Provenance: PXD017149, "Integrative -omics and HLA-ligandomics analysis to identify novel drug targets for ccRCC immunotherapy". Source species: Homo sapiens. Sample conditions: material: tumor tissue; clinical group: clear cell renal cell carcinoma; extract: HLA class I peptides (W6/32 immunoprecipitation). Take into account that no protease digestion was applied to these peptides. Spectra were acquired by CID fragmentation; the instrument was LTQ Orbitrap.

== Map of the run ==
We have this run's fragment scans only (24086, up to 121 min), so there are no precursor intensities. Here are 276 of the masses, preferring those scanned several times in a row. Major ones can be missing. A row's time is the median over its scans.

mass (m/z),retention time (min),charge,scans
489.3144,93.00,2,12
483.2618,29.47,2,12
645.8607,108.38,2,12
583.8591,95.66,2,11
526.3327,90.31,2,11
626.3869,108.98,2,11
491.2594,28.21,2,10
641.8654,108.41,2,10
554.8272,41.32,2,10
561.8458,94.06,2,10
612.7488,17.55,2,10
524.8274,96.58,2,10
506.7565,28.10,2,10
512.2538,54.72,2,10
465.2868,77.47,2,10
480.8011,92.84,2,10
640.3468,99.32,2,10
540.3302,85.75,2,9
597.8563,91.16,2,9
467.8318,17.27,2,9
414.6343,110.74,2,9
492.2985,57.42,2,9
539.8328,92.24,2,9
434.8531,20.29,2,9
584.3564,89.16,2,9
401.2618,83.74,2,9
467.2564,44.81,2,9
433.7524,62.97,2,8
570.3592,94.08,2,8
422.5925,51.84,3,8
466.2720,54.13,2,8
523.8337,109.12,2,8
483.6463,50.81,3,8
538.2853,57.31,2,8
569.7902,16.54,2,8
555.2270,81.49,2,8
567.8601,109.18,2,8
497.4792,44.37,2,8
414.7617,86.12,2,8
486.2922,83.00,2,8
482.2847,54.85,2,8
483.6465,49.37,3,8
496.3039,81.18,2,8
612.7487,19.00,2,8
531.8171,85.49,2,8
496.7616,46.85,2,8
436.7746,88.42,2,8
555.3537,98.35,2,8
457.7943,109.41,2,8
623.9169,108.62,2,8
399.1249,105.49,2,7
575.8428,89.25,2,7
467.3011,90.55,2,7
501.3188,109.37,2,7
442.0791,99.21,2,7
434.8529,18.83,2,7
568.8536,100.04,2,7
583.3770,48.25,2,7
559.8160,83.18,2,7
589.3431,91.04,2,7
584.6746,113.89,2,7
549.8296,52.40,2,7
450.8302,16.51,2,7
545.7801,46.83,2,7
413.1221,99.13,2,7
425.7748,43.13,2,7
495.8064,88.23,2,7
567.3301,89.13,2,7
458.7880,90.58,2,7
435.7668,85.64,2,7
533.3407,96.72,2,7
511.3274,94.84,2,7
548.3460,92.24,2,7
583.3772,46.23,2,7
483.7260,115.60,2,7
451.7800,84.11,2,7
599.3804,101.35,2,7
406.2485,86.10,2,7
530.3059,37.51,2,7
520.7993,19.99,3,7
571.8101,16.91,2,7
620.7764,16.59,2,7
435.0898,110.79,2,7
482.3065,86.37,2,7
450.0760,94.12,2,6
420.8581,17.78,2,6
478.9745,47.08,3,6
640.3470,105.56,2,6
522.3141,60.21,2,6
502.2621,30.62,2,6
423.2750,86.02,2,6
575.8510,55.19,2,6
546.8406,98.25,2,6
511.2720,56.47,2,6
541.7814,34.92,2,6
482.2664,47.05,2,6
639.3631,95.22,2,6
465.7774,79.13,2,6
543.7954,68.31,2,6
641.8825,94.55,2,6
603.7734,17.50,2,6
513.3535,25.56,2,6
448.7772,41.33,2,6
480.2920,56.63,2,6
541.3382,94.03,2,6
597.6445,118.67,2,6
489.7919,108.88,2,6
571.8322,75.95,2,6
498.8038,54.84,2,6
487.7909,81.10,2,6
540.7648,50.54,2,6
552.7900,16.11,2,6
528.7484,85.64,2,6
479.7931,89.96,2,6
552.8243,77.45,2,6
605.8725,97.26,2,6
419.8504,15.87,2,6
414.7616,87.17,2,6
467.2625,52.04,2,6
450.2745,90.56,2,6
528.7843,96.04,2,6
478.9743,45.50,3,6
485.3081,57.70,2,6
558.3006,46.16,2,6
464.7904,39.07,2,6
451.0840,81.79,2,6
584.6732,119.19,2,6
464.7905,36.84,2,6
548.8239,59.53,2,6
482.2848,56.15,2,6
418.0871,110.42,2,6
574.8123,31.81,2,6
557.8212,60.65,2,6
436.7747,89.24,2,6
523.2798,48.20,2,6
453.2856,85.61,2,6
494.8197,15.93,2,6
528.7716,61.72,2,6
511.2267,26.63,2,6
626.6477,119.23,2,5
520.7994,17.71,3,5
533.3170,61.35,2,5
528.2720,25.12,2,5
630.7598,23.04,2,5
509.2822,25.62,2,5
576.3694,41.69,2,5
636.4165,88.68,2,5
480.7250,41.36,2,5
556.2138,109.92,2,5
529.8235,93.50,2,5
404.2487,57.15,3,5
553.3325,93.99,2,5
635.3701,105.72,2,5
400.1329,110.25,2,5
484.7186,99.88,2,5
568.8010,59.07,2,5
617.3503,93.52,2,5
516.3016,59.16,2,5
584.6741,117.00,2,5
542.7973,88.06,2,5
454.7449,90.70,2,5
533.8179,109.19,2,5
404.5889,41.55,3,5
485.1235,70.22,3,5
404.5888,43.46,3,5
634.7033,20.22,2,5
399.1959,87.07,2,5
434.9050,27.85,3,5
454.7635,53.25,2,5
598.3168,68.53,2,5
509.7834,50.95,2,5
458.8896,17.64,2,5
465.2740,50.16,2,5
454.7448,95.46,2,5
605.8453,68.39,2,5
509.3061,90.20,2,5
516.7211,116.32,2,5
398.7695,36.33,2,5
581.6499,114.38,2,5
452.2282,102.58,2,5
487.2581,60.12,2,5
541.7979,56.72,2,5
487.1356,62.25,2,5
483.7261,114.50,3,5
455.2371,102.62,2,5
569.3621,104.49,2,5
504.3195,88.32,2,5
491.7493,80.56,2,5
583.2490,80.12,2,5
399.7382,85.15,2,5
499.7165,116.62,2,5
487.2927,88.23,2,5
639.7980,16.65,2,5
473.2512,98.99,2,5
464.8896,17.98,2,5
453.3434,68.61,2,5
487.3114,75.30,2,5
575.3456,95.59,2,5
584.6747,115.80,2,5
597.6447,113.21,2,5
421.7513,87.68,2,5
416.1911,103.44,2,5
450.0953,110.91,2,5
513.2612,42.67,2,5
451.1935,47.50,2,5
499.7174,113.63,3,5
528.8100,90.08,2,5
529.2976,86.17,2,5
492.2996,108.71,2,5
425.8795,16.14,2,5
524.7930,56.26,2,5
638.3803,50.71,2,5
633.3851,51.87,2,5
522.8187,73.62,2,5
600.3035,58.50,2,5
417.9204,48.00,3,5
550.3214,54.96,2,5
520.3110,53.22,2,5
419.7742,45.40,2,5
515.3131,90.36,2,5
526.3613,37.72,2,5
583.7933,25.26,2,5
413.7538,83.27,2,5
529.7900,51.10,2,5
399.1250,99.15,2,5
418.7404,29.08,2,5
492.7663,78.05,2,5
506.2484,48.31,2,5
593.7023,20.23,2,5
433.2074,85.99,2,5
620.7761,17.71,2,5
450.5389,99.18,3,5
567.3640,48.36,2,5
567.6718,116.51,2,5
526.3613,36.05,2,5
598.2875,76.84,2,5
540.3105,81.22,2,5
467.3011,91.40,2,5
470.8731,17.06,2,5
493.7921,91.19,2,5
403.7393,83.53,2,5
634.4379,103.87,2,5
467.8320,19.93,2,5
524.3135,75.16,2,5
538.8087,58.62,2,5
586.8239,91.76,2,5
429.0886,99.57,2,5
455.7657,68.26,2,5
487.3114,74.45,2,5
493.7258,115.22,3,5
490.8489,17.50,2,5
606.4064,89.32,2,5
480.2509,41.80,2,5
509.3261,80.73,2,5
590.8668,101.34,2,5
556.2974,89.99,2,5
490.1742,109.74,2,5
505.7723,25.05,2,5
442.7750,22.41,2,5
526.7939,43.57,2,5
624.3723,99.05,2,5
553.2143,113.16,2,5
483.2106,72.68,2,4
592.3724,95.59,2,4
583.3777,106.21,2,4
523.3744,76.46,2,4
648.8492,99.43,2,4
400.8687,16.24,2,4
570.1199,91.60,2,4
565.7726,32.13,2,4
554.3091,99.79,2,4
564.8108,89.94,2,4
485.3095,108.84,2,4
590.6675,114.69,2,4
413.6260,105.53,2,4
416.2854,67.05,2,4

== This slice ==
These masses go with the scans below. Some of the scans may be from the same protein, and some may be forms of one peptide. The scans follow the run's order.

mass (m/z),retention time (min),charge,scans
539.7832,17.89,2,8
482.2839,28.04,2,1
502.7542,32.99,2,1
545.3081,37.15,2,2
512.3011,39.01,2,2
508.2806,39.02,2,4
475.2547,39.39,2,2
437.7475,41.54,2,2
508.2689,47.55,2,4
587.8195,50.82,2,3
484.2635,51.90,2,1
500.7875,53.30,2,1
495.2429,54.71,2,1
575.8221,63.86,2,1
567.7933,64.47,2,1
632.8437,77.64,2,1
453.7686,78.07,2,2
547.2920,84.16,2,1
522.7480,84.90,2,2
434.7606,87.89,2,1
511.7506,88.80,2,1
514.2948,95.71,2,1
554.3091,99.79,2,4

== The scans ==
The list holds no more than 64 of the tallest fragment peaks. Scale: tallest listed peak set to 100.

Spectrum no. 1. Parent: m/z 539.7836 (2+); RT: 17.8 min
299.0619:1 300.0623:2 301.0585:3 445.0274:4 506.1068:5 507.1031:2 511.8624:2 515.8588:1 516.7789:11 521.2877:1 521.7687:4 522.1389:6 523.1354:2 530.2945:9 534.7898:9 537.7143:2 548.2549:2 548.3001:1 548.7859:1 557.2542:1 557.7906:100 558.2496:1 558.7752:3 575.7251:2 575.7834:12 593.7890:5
Sequences that fit: none found

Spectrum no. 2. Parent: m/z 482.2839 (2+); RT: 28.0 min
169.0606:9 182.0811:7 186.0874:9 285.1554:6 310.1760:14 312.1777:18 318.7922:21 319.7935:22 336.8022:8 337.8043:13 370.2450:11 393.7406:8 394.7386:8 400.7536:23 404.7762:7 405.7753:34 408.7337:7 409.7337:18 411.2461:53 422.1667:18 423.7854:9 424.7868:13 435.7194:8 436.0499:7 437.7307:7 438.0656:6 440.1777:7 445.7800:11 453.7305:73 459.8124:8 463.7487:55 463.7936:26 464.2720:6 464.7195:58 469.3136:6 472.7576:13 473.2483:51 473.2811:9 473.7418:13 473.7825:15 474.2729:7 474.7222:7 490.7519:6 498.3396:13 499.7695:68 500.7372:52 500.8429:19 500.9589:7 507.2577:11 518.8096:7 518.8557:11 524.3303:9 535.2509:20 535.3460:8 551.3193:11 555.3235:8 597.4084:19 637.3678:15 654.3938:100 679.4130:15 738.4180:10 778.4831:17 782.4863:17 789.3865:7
Sequences that fit: {"GQVKAAVKY": 0.99}
From: Aldo-keto reductase family 1 member A1 (AKR1A1, P14550)
Annotated peaks:
y1+	182.0811
y2+	310.1760
y5+	551.3193
y6+	679.4130
y7+	778.4831
b2+	186.0874
b3+	285.1554
b6+	555.3235
b7+	654.3938
b8+	782.4863
b2-NH3+	169.0606
b7-NH3+	637.3678
parent-H2O++	473.2811
int VKAA	370.2450

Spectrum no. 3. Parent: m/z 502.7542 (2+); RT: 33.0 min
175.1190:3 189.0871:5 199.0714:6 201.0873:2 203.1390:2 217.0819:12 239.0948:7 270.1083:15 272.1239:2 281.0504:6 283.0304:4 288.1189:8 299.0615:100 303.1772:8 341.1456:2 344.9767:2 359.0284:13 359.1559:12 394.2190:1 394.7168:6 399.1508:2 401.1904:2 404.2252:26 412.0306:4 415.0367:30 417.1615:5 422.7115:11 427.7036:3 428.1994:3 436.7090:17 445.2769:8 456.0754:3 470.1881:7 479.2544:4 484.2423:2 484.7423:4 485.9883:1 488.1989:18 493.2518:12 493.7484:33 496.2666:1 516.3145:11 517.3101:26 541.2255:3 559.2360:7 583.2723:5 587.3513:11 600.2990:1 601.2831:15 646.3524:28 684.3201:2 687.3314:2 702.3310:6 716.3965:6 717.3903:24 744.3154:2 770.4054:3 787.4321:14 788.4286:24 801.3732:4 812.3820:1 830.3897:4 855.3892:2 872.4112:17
Sequences that fit: {"ESAEAQTIR": 0.98}
From: TOX high mobility group box family member 3 (TOX3, O15405)
Annotated peaks:
y1+	175.1190
y4+	517.3101
y6+	717.3903
y7+	788.4286
y7++	394.7168
b2+	217.0819
b3+	288.1189
b4+	417.1615
b5+	488.1989
b8+	830.3897
b2-H2O+	199.0714
b3-H2O+	270.1083
b4-H2O+	399.1508
b5-H2O+	470.1881
b8-H2O+	812.3820
a2+	189.0871
parent-H2O++	493.7484
int AEA	272.1239
int SAEA	359.1559
Probable co-eluting peptide: SEAEAAKNAL (2+), giving y2+ 203.1390, y4+ 445.2769, y5+ 516.3145, b6+ 559.2360, y6+ 587.3513, b7+ 687.3314, y7+ 716.3965, y8+ 787.4321, b8+ 801.3732, b9+ 872.4112

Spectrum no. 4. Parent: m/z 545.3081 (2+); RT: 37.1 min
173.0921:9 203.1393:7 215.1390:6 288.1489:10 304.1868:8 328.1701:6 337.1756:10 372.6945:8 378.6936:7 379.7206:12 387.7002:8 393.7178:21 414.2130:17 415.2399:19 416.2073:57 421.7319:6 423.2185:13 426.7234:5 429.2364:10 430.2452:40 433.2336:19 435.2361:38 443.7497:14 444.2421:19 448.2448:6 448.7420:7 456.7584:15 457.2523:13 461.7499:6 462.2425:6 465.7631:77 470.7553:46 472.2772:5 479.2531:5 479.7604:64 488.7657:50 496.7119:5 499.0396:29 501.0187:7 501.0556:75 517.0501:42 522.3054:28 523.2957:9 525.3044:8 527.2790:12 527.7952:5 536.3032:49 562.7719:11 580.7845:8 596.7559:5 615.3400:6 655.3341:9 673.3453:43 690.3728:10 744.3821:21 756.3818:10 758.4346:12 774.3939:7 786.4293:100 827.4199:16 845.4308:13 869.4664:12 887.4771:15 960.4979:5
Sequences that fit: {"RMQKEITAL": 0.99}
From: Actin, cytoplasmic 2 (ACTG1, P63261) (or a close relative)
Annotated peaks:
y2+	203.1393
y3+	304.1868
b2+	288.1489
b3+	416.2073
b5+	673.3453
b5++	337.1756
b6+	786.4293
b6++	393.7178
b7+	887.4771
b7++	444.2421
b8++	479.7604
b4-NH3+	527.2790
b5-H2O+	655.3341
b5-H2O++	328.1701
b7-H2O+	869.4664
b7-H2O++	435.2361
b8-H2O++	470.7553
a6+	758.4346
parent-H2O++	536.3032
int TA	173.0921
int IT	215.1390
int KEIT	472.2772

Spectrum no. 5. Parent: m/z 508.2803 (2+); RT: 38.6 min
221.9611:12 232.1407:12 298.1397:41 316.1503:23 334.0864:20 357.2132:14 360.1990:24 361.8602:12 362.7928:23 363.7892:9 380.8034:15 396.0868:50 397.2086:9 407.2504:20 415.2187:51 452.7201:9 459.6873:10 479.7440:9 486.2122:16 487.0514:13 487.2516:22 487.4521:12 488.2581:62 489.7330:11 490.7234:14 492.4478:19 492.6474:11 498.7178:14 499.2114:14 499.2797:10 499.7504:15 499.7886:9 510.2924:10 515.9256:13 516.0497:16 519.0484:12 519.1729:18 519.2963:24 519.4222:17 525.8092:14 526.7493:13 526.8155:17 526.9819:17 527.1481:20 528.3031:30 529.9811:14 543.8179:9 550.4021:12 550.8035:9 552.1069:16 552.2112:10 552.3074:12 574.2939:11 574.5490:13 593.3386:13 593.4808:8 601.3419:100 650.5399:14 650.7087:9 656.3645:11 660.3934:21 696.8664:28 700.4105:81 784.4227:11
Sequences that fit: {"DSIVIQQGR": 0.99}
From: SWI/SNF-related matrix-associated actin-dependent regulator of chromatin subfamily A member 1 (SMARCA1, P28370) (or a close relative)
Annotated peaks:
y2+	232.1407
y3+	360.1990
y4+	488.2581
y5+	601.3419
y6+	700.4105
y7++	407.2504
b3+	316.1503
b4+	415.2187
b5+	528.3031
b6+	656.3645
b7+	784.4227
b3-H2O+	298.1397
b4-H2O+	397.2086
b5-H2O+	510.2924
parent-H2O++	499.2797

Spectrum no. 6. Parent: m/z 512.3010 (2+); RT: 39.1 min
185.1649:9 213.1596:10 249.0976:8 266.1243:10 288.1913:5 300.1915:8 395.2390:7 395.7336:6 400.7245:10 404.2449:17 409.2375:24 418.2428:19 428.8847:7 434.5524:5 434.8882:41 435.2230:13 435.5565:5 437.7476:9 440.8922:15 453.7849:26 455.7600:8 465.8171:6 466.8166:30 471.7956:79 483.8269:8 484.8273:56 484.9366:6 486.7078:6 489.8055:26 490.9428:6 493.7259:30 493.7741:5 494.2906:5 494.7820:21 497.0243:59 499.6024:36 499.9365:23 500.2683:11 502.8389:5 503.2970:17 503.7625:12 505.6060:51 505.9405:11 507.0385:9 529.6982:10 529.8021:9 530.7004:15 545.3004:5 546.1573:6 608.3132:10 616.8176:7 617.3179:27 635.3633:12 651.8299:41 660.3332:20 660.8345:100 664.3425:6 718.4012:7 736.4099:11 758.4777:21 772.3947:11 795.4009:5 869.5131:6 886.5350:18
Sequences that fit: {"HQKQLTVGL": 0.90}
From: Phosphorylase b kinase regulatory subunit alpha, liver isoform (PHKA2, P46019)
Annotated peaks:
y3+	288.1913
y7+	758.4777
y8+	886.5350
b2+	266.1243
b5+	635.3633
b6+	736.4099
b7++	418.2428
y8-NH3+	869.5131
b2-NH3+	249.0976
b6-H2O+	718.4012
b7-H2O++	409.2375
b8-H2O++	437.7476
parent-H2O++	503.2970

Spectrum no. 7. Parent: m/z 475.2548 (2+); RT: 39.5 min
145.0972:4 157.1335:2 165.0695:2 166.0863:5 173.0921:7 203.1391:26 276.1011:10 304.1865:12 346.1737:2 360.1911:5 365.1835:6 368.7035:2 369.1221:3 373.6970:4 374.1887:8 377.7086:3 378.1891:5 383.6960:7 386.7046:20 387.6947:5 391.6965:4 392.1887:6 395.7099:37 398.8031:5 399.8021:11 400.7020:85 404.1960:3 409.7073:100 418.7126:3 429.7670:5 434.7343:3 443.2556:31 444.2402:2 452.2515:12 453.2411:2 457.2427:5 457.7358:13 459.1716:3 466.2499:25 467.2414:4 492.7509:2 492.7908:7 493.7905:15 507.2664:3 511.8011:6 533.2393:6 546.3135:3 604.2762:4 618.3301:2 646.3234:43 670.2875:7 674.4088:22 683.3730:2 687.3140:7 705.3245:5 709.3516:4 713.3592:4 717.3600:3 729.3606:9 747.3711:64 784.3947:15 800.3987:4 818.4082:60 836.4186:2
Compared with scan 4, this peptide measures about 140.11 Da lighter. Recurring here: that scan's y2+ and y3+. Shifted by that mass, divided by the ion's charge: that scan's b3+ to 276.1011 (b2+ here), b5+ to 533.2393 (b4+ here), b6+ to 646.3234 (b5+ here), b7+ to 747.3711 (b6+ here), b7++ to 374.1887 (b6++ here).
Sequences that fit: {"M(ox)QKEITAL": 0.99}
From: Actin, cytoplasmic 2 (ACTG1, P63261) (or a close relative)
Annotated peaks:
y2+	203.1391
y3+	304.1865
y5+	546.3135
y6+	674.4088
b2+	276.1011
b3+	404.1960
b4+	533.2393
b5+	646.3234
b6+	747.3711
b6++	374.1887
b7+	818.4082
b7++	409.7073
b6-CH4SO+	683.3730
b6-H2O+	729.3606
b6-H2O++	365.1835
b7-H2O+	800.3987
b7-H2O++	400.7020
a5+	618.3301
parent-CH4SO++	443.2556
parent-H2O++	466.2499
int TA-CO	145.0972
int TA	173.0921

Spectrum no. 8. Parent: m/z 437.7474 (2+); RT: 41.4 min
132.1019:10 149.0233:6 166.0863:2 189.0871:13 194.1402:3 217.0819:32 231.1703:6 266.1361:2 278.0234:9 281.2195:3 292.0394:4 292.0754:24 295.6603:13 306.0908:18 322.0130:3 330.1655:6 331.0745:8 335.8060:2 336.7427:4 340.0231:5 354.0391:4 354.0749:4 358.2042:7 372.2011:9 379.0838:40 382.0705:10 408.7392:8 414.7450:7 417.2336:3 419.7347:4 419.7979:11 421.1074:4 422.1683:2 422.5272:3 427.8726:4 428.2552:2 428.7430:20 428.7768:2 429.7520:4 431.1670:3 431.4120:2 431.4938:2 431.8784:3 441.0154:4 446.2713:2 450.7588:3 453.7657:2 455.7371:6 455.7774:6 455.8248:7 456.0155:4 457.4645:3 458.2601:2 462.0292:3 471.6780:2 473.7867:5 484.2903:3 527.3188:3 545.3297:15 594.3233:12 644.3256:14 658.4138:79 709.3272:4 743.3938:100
Sequences that fit: {"SEIKGEVL": 0.98}
From: Protein OS-9 (OS9, Q13438)
Annotated peaks:
y1+	132.1019
y2+	231.1703
y4+	417.2336
y5+	545.3297
y6+	658.4138
b2+	217.0819
b3+	330.1655
b4+	458.2601
b6+	644.3256
b7+	743.3938
b7++	372.2011
y5-H2O+	527.3188
a2+	189.0871
parent-H2O++	428.7430

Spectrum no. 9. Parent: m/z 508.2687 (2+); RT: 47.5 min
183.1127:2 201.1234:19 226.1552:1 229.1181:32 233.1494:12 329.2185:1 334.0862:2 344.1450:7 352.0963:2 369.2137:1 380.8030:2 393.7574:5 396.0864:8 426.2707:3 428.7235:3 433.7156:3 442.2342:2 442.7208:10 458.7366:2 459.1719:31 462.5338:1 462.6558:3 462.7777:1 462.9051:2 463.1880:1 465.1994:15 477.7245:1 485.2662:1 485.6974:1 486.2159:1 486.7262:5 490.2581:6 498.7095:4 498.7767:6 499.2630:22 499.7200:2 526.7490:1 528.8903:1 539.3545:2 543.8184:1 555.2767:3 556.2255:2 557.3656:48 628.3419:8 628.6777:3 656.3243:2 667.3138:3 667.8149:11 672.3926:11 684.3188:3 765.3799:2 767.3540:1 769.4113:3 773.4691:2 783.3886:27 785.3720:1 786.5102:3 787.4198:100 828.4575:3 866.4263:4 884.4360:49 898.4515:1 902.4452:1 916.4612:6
Sequences that fit: {"VEDDPKVTL": 0.99}
From: T-box transcription factor TBX2 (TBX2, Q13207)
Annotated peaks:
y2+	233.1494
y5+	557.3656
y6+	672.3926
y7+	787.4198
y8+	916.4612
y8++	458.7366
b2+	229.1181
b3+	344.1450
b4+	459.1719
b5+	556.2255
b6+	684.3188
b7+	783.3886
b8+	884.4360
b8++	442.7208
y5-H2O+	539.3545
y7-H2O+	769.4113
y8-H2O+	898.4515
b7-H2O+	765.3799
b8-H2O+	866.4263
b8-H2O++	433.7156
a2+	201.1234
a6+	656.3243
parent-H2O++	499.2630
int PK	226.1552
int KVT	329.2185
int PKVT	426.2707

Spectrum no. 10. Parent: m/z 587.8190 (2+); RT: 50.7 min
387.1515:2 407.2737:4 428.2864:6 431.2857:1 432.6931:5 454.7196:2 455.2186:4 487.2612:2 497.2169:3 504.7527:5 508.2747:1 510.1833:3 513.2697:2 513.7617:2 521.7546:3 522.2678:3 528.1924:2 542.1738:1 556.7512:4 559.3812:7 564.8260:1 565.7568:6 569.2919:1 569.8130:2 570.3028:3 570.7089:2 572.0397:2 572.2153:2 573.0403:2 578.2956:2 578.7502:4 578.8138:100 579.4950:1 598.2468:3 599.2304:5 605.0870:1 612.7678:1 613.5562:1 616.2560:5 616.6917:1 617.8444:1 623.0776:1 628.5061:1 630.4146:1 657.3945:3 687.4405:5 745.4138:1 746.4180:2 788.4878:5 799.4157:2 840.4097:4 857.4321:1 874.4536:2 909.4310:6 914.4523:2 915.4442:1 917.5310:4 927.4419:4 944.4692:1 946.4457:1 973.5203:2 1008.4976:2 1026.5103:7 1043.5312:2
Sequences that fit: {"QEETGAKISVL": 0.99}
From: KH domain-containing, RNA-binding, signal transduction-associated protein 1 (KHDRBS1, Q07666)
Annotated peaks:
y4+	431.2857
y5+	559.3812
y6+	630.4146
y7+	687.4405
y8+	788.4878
y9+	917.5310
b3+	387.1515
b6+	616.2560
b8+	857.4321
b9+	944.4692
b10+	1043.5312
b10++	522.2678
b5-NH3+	528.1924
b6-H2O+	598.2468
b6-NH3+	599.2304
b8-NH3+	840.4097
b9-NH3+	927.4419
b10-NH3+	1026.5103
b10-H2O++	513.2697
b10-NH3++	513.7617
parent-H2O++	578.8138
int KISV	428.2864

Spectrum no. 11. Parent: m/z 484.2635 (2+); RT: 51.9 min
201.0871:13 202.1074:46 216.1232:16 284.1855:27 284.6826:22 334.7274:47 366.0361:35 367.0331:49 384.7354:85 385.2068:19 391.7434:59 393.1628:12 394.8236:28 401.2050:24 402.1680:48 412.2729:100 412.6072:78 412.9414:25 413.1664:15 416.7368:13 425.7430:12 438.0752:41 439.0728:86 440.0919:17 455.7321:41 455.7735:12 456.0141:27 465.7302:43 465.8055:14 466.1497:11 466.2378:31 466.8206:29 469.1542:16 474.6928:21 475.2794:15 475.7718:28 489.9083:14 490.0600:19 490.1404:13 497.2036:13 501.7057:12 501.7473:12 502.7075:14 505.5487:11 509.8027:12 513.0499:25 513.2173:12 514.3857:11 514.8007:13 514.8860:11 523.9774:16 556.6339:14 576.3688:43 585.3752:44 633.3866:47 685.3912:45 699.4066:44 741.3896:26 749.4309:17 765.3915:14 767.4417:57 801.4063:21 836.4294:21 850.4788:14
Sequences that fit: {"AEAGLHVSAL": 0.90}
From: T-box transcription factor TBX2 (TBX2, Q13207)
Annotated peaks:
y8+	767.4417
b2+	201.0871
b8+	765.3915
b9+	836.4294
y8-H2O+	749.4309

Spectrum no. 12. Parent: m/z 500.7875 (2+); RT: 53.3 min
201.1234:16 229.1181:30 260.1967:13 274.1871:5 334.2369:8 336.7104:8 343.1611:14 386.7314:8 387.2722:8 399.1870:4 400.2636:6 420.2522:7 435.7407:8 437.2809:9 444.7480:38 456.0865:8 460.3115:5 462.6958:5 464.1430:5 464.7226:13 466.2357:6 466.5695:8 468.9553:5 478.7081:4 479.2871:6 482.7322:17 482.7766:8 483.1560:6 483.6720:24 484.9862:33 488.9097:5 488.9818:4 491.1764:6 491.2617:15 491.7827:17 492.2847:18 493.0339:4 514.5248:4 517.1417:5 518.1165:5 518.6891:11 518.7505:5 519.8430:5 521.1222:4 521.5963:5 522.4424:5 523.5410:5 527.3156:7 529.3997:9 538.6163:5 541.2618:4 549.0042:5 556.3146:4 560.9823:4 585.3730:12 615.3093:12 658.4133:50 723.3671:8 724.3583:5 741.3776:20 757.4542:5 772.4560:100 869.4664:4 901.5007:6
Sequences that fit: {"VENPTSIKL": 0.99}
From: HMG domain-containing protein 3 (HMGXB3, Q12766)
Annotated peaks:
y2+	260.1967
y4+	460.3115
y6+	658.4133
y7+	772.4560
y7++	386.7314
y8+	901.5007
b2+	229.1181
b3+	343.1611
b5+	541.2618
b7+	741.3776
b8+	869.4664
b7-H2O+	723.3671
a2+	201.1234
parent-H2O++	491.7827
int PTSIK	527.3156
parent-H2O++ 13C	492.2847

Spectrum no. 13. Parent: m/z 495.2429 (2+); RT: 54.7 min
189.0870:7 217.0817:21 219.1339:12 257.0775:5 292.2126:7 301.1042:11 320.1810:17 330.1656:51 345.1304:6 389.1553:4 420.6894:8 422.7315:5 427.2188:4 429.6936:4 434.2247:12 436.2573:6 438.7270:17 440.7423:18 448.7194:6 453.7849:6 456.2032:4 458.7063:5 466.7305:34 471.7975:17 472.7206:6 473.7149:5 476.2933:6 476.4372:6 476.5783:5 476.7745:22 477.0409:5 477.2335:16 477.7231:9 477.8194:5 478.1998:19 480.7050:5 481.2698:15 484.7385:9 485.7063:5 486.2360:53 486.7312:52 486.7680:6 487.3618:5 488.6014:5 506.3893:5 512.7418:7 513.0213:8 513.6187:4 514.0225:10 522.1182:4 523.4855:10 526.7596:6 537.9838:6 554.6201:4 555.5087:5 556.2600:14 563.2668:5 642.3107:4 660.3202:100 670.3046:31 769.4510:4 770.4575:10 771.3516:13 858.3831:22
Sequences that fit: {"SELPENTSL": 0.99}
From: SAM and SH3 domain-containing protein 1 (SASH1, O94885)
Annotated peaks:
y2+	219.1339
y3+	320.1810
y4+	434.2247
y5+	563.2668
y6+	660.3202
b2+	217.0817
b3+	330.1656
b4+	427.2188
b5+	556.2600
b6+	670.3046
b7+	771.3516
b8+	858.3831
y6-H2O+	642.3107
a2+	189.0870
parent-H2O++	486.2360
parent-NH3++	486.7312

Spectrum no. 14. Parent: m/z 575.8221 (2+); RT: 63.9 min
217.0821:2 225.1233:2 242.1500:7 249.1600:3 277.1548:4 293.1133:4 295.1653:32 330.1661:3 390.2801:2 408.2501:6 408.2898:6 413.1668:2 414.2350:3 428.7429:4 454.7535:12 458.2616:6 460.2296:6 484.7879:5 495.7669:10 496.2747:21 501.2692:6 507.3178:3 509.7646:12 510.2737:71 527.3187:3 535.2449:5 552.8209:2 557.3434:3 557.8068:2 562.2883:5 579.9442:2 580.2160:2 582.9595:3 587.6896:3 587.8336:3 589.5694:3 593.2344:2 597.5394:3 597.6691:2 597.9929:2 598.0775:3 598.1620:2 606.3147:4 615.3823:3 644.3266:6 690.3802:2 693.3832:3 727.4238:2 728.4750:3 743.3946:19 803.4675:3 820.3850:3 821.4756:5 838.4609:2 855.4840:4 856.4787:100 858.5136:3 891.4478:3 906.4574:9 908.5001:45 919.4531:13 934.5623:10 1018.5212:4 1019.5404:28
Compared with scan 8, this peptide measures about 276.15 Da heavier. The peaks in common include scan 8's b2+, b3+, b4+, b6+ and b7+. Moved by the same mass, divided by the ion's charge: scan 8's b7++ to 510.2737 (b9++ here), y1+ to 408.2501 (y3+ here), y2+ to 507.3178 (y4+ here), y4+ to 693.3832 (y6+ here), y5+ to 821.4756 (y7+ here).
Sequences that fit: {"SEIKGEVLYL": 0.99}
From: Protein OS-9 (OS9, Q13438)
Annotated peaks:
y2+	295.1653
y3+	408.2501
y4+	507.3178
y6+	693.3832
y7+	821.4756
y8+	934.5623
b2+	217.0821
b3+	330.1661
b4+	458.2616
b6+	644.3266
b7+	743.3946
b8+	856.4787
b8++	428.7429
b9+	1019.5404
b9++	510.2737
y2-H2O+	277.1548
y7-H2O+	803.4675
b8-H2O+	838.4609
b9-H2O++	501.2692
int KGEV	414.2350

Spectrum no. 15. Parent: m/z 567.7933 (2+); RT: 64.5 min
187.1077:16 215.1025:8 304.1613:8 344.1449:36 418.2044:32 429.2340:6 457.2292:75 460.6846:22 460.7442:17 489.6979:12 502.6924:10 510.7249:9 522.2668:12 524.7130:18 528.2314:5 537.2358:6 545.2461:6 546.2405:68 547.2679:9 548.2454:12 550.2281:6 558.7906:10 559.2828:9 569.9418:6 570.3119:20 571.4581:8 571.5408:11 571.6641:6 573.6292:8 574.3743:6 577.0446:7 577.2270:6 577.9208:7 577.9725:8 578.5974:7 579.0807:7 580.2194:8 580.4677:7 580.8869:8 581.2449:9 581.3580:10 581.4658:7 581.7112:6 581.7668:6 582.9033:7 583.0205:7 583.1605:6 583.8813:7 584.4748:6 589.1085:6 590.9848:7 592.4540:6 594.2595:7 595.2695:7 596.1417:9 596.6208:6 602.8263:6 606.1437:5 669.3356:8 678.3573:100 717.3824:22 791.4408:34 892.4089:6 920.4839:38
Sequences that fit: {"DVEIIFNER": 0.99}
From: RNA binding protein fox-1 homolog 2 (RBFOX2, O43251) (or a close relative)
Annotated peaks:
y2+	304.1613
y3+	418.2044
y5+	678.3573
y6+	791.4408
y7+	920.4839
y7++	460.7442
b2+	215.1025
b3+	344.1449
b4+	457.2292
b5+	570.3119
b6+	717.3824
y4-H2O+	547.2679
y4-NH3+	548.2454
a2+	187.1077
a4+	429.2340
parent-H2O++	558.7906
parent-NH3++	559.2828

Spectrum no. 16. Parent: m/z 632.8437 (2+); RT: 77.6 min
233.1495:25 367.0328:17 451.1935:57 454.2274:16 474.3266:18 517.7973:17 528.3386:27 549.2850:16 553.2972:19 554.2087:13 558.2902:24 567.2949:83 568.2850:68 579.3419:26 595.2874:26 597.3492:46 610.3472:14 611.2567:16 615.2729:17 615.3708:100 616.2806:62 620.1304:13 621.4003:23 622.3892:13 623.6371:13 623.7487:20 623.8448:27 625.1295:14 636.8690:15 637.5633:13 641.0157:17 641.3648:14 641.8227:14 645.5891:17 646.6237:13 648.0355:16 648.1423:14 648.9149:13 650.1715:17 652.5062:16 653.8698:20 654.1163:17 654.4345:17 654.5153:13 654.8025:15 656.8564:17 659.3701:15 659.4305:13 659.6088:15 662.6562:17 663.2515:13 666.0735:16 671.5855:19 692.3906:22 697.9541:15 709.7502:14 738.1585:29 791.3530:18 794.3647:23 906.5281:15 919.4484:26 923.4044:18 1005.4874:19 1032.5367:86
Sequences that fit: {"TEQGDIFKITL": 0.99}
From: Splicing factor 3B subunit 3 (SF3B3, Q15393)
Annotated peaks:
y2+	233.1495
y4+	474.3266
y5+	621.4003
y8+	906.5281
y9++	517.7973
b7+	791.3530
b8+	919.4484
b9+	1032.5367
b10++	567.2949
b10-H2O++	558.2902
parent-H2O++	623.8448

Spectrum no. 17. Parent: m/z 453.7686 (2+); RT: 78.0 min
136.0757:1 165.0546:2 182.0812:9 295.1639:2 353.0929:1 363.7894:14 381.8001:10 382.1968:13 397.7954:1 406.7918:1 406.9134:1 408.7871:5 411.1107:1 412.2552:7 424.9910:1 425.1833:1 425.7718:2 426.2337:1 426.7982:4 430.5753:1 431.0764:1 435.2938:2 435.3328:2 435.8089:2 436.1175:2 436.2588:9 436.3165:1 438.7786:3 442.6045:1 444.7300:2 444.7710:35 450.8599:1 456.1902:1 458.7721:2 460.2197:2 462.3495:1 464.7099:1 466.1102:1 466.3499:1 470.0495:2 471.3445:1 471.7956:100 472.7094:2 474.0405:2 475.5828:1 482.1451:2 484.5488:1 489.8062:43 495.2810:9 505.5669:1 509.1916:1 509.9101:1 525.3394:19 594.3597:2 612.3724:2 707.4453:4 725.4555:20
Sequences that fit: {"IQAVLSLY": 0.65, "IVQALSLY": 0.15, "GALLGLSLY": 0.10, "ALGIGLSLY": 0.10}
From: Actin, cytoplasmic 2 (ACTG1, P63261) (or a close relative), if the peptide is right
Annotated peaks (best match):
y1+	182.0812
y2+	295.1639
y3+	382.1968
y4+	495.2810
b4+	412.2552
b5+	525.3394
b6+	612.3724
b7+	725.4555
b7-H2O+	707.4453
imm Y	136.0757

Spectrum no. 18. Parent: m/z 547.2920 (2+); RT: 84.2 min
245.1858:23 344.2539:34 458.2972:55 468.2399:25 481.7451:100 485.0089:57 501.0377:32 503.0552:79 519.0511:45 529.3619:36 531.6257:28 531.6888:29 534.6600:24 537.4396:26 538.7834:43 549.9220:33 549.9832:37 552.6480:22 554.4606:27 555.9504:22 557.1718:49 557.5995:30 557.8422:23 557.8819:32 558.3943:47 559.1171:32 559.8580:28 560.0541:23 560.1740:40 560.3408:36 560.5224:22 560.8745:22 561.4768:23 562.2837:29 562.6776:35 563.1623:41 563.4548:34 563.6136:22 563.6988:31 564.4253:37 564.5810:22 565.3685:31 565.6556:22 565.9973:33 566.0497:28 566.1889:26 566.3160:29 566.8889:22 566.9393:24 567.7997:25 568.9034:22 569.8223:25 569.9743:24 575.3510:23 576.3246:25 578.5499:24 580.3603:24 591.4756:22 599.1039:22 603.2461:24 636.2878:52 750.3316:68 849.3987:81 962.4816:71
Sequences that fit: {"YEETLNVLL": 0.95}
From: BTB/POZ domain-containing adapter for CUL3-mediated RhoA degradation protein 2 (TNFAIP1, Q13829)
Annotated peaks:
y2+	245.1858
y3+	344.2539
y4+	458.2972
b5+	636.2878
b6+	750.3316
b7+	849.3987
b8+	962.4816
parent-NH3++	538.7834

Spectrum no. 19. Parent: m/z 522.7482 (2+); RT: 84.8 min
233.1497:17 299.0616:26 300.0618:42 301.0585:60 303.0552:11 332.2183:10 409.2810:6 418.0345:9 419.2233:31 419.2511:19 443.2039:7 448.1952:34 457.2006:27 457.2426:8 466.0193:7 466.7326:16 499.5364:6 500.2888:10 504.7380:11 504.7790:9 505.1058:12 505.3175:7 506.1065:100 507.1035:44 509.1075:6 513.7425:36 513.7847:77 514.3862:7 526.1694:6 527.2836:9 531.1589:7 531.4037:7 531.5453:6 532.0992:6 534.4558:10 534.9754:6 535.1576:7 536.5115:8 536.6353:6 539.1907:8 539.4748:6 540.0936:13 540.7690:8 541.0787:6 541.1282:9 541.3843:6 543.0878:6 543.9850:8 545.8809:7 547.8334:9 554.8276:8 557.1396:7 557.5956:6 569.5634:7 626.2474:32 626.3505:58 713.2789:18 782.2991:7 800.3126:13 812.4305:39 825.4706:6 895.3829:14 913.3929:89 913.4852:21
Sequences that fit: {"FEDSFSSIL": 0.98}
From: Nuclear factor erythroid 2-related factor 2 (NFE2L2, Q16236)
Annotated peaks:
y3+	332.2183
y4+	419.2511
b5+	626.2474
b6+	713.2789
b7+	800.3126
b8+	913.3929
b7-H2O+	782.2991
b8-H2O+	895.3829
parent-H2O++	513.7425
Probable co-eluting peptide: VLADQVWTL (2+), giving y2+ 233.1497, b5+ 527.2836, b6+ 626.3505, b7+ 812.4305, b8+ 913.4852

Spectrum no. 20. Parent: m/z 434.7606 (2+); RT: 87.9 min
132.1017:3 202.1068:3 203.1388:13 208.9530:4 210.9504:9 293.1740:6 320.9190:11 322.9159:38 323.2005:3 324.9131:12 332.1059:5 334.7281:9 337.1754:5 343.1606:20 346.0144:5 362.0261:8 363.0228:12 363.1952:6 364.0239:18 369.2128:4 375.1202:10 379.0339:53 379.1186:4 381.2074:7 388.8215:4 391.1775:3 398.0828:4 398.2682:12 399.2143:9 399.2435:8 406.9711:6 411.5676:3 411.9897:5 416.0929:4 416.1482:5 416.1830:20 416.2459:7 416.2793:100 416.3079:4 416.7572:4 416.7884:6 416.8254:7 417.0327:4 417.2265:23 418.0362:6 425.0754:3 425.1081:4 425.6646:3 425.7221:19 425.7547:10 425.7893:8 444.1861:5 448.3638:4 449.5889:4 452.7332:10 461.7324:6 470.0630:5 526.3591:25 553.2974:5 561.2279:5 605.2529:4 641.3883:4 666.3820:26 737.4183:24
Sequences that fit: {"GAVDPLLAL": 0.99}
From: Importin subunit alpha-1 (KPNA2, P52292)
Annotated peaks:
y1+	132.1017
y2+	203.1388
y5+	526.3591
y6+	641.3883
b4+	343.1606
b6+	553.2974
b7+	666.3820
b8+	737.4183
parent-H2O++	425.7547

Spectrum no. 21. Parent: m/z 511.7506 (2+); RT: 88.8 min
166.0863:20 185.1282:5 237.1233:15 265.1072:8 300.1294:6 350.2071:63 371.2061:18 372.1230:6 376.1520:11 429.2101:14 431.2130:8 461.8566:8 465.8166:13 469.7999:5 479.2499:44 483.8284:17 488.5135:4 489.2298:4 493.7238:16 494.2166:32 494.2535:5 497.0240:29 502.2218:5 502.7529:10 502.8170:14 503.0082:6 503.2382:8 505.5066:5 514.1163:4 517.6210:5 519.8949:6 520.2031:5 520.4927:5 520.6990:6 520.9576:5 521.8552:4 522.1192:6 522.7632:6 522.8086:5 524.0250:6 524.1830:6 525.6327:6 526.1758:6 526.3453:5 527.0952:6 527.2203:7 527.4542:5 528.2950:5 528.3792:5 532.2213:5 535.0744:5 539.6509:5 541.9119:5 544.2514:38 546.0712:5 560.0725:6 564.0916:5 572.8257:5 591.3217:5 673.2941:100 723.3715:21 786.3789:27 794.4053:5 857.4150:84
Sequences that fit: {"GQNPFELAF": 0.99}
From: MAP kinase-interacting serine/threonine-protein kinase 2 (MKNK2, Q9HBH9)
Annotated peaks:
y1+	166.0863
y2+	237.1233
y3+	350.2071
y4+	479.2499
y6+	723.3715
b3+	300.1294
b5+	544.2514
b6+	673.2941
b7+	786.3789
b8+	857.4150
b5-NH3+	527.2203
parent-NH3++	503.2382
int LA	185.1282

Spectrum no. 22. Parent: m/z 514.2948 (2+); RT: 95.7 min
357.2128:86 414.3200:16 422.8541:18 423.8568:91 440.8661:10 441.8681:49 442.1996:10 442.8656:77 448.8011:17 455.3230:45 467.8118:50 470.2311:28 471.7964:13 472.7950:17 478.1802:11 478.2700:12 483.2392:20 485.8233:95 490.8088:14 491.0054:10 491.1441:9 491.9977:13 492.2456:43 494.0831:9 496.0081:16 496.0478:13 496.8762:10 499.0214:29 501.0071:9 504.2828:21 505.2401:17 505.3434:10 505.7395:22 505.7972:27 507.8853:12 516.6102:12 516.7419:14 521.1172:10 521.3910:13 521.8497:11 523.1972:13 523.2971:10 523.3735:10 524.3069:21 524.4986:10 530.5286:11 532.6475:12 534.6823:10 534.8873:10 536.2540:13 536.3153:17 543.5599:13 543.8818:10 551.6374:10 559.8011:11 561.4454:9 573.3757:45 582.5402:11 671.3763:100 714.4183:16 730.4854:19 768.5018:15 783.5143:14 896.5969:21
Sequences that fit: {"AELPIFPQL": 0.40}
From: Iroquois-class homeodomain protein IRX-3 (IRX3, P78415), if the peptide is right
Annotated peaks:
y3+	357.2128
y4+	504.2828
y6+	714.4183
b5+	524.3069
b6+	671.3763

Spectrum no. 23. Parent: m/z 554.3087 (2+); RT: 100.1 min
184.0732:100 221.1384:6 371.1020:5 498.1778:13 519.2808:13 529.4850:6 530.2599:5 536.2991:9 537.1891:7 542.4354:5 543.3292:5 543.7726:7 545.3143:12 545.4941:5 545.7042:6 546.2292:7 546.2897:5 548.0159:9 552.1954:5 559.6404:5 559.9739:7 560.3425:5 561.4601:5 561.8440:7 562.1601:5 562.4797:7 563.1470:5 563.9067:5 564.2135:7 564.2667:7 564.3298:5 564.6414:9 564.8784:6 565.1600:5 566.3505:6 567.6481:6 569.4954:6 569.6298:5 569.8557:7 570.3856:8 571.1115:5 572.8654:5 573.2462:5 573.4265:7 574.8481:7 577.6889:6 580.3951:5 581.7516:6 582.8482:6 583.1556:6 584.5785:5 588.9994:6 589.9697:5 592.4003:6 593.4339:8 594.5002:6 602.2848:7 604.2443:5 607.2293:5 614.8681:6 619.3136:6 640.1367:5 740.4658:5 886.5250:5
Sequences that fit: no confident match

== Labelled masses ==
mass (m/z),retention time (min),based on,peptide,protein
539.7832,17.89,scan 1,unlabelled,-
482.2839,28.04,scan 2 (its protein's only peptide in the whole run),GQVKAAVKY,AKR1A1 (rests on one peptide)
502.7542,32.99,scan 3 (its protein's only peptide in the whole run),ESAEAQTIR,TOX3 (rests on one peptide)
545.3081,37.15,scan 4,RMQKEITAL,ACTG1 (or a close relative)
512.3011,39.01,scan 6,HQKQLTVGL,PHKA2
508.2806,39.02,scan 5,DSIVIQQGR,SMARCA1 (or a close relative)
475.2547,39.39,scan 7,M(ox)QKEITAL,ACTG1 (or a close relative)
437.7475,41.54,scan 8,SEIKGEVL,OS9
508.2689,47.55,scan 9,VEDDPKVTL,TBX2
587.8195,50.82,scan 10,QEETGAKISVL,KHDRBS1
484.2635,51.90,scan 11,AEAGLHVSAL,TBX2
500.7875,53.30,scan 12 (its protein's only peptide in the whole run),VENPTSIKL,HMGXB3 (rests on one peptide)
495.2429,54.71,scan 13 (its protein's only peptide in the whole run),SELPENTSL,SASH1 (rests on one peptide)
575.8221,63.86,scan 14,SEIKGEVLYL,OS9
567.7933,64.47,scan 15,DVEIIFNER,RBFOX2 (or a close relative)
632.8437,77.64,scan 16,TEQGDIFKITL,SF3B3
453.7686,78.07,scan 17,IQAVLSLY (uncertain),"ACTG1 (or a close relative), if the peptide is right"
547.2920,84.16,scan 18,YEETLNVLL,TNFAIP1
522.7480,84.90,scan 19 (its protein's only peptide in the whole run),FEDSFSSIL,NFE2L2 (rests on one peptide)
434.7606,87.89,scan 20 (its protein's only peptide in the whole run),GAVDPLLAL,KPNA2 (rests on one peptide)
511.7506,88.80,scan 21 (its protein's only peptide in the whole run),GQNPFELAF,MKNK2 (rests on one peptide)
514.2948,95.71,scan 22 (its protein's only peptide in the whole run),AELPIFPQL (only a guess),"IRX3, if the peptide is right (rests on one peptide)"
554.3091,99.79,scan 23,unlabelled,-

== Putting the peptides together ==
- Scans 4 and 7: 2 peptides of Actin, cytoplasmic 2 (ACTG1, P63261). These scans cover residues 312-320 of its 375 residues. Each could also come from a close relative. Scan 17 may belong here too.
- Scans 8 and 14: 2 peptides of Protein OS-9 (OS9, Q13438). These scans cover residues 136-145 of its 667 residues.
- Scans 9 and 11: 2 peptides of T-box transcription factor TBX2 (TBX2, Q13207). These scans cover residues 71-80 and 101-109 of its 712 residues.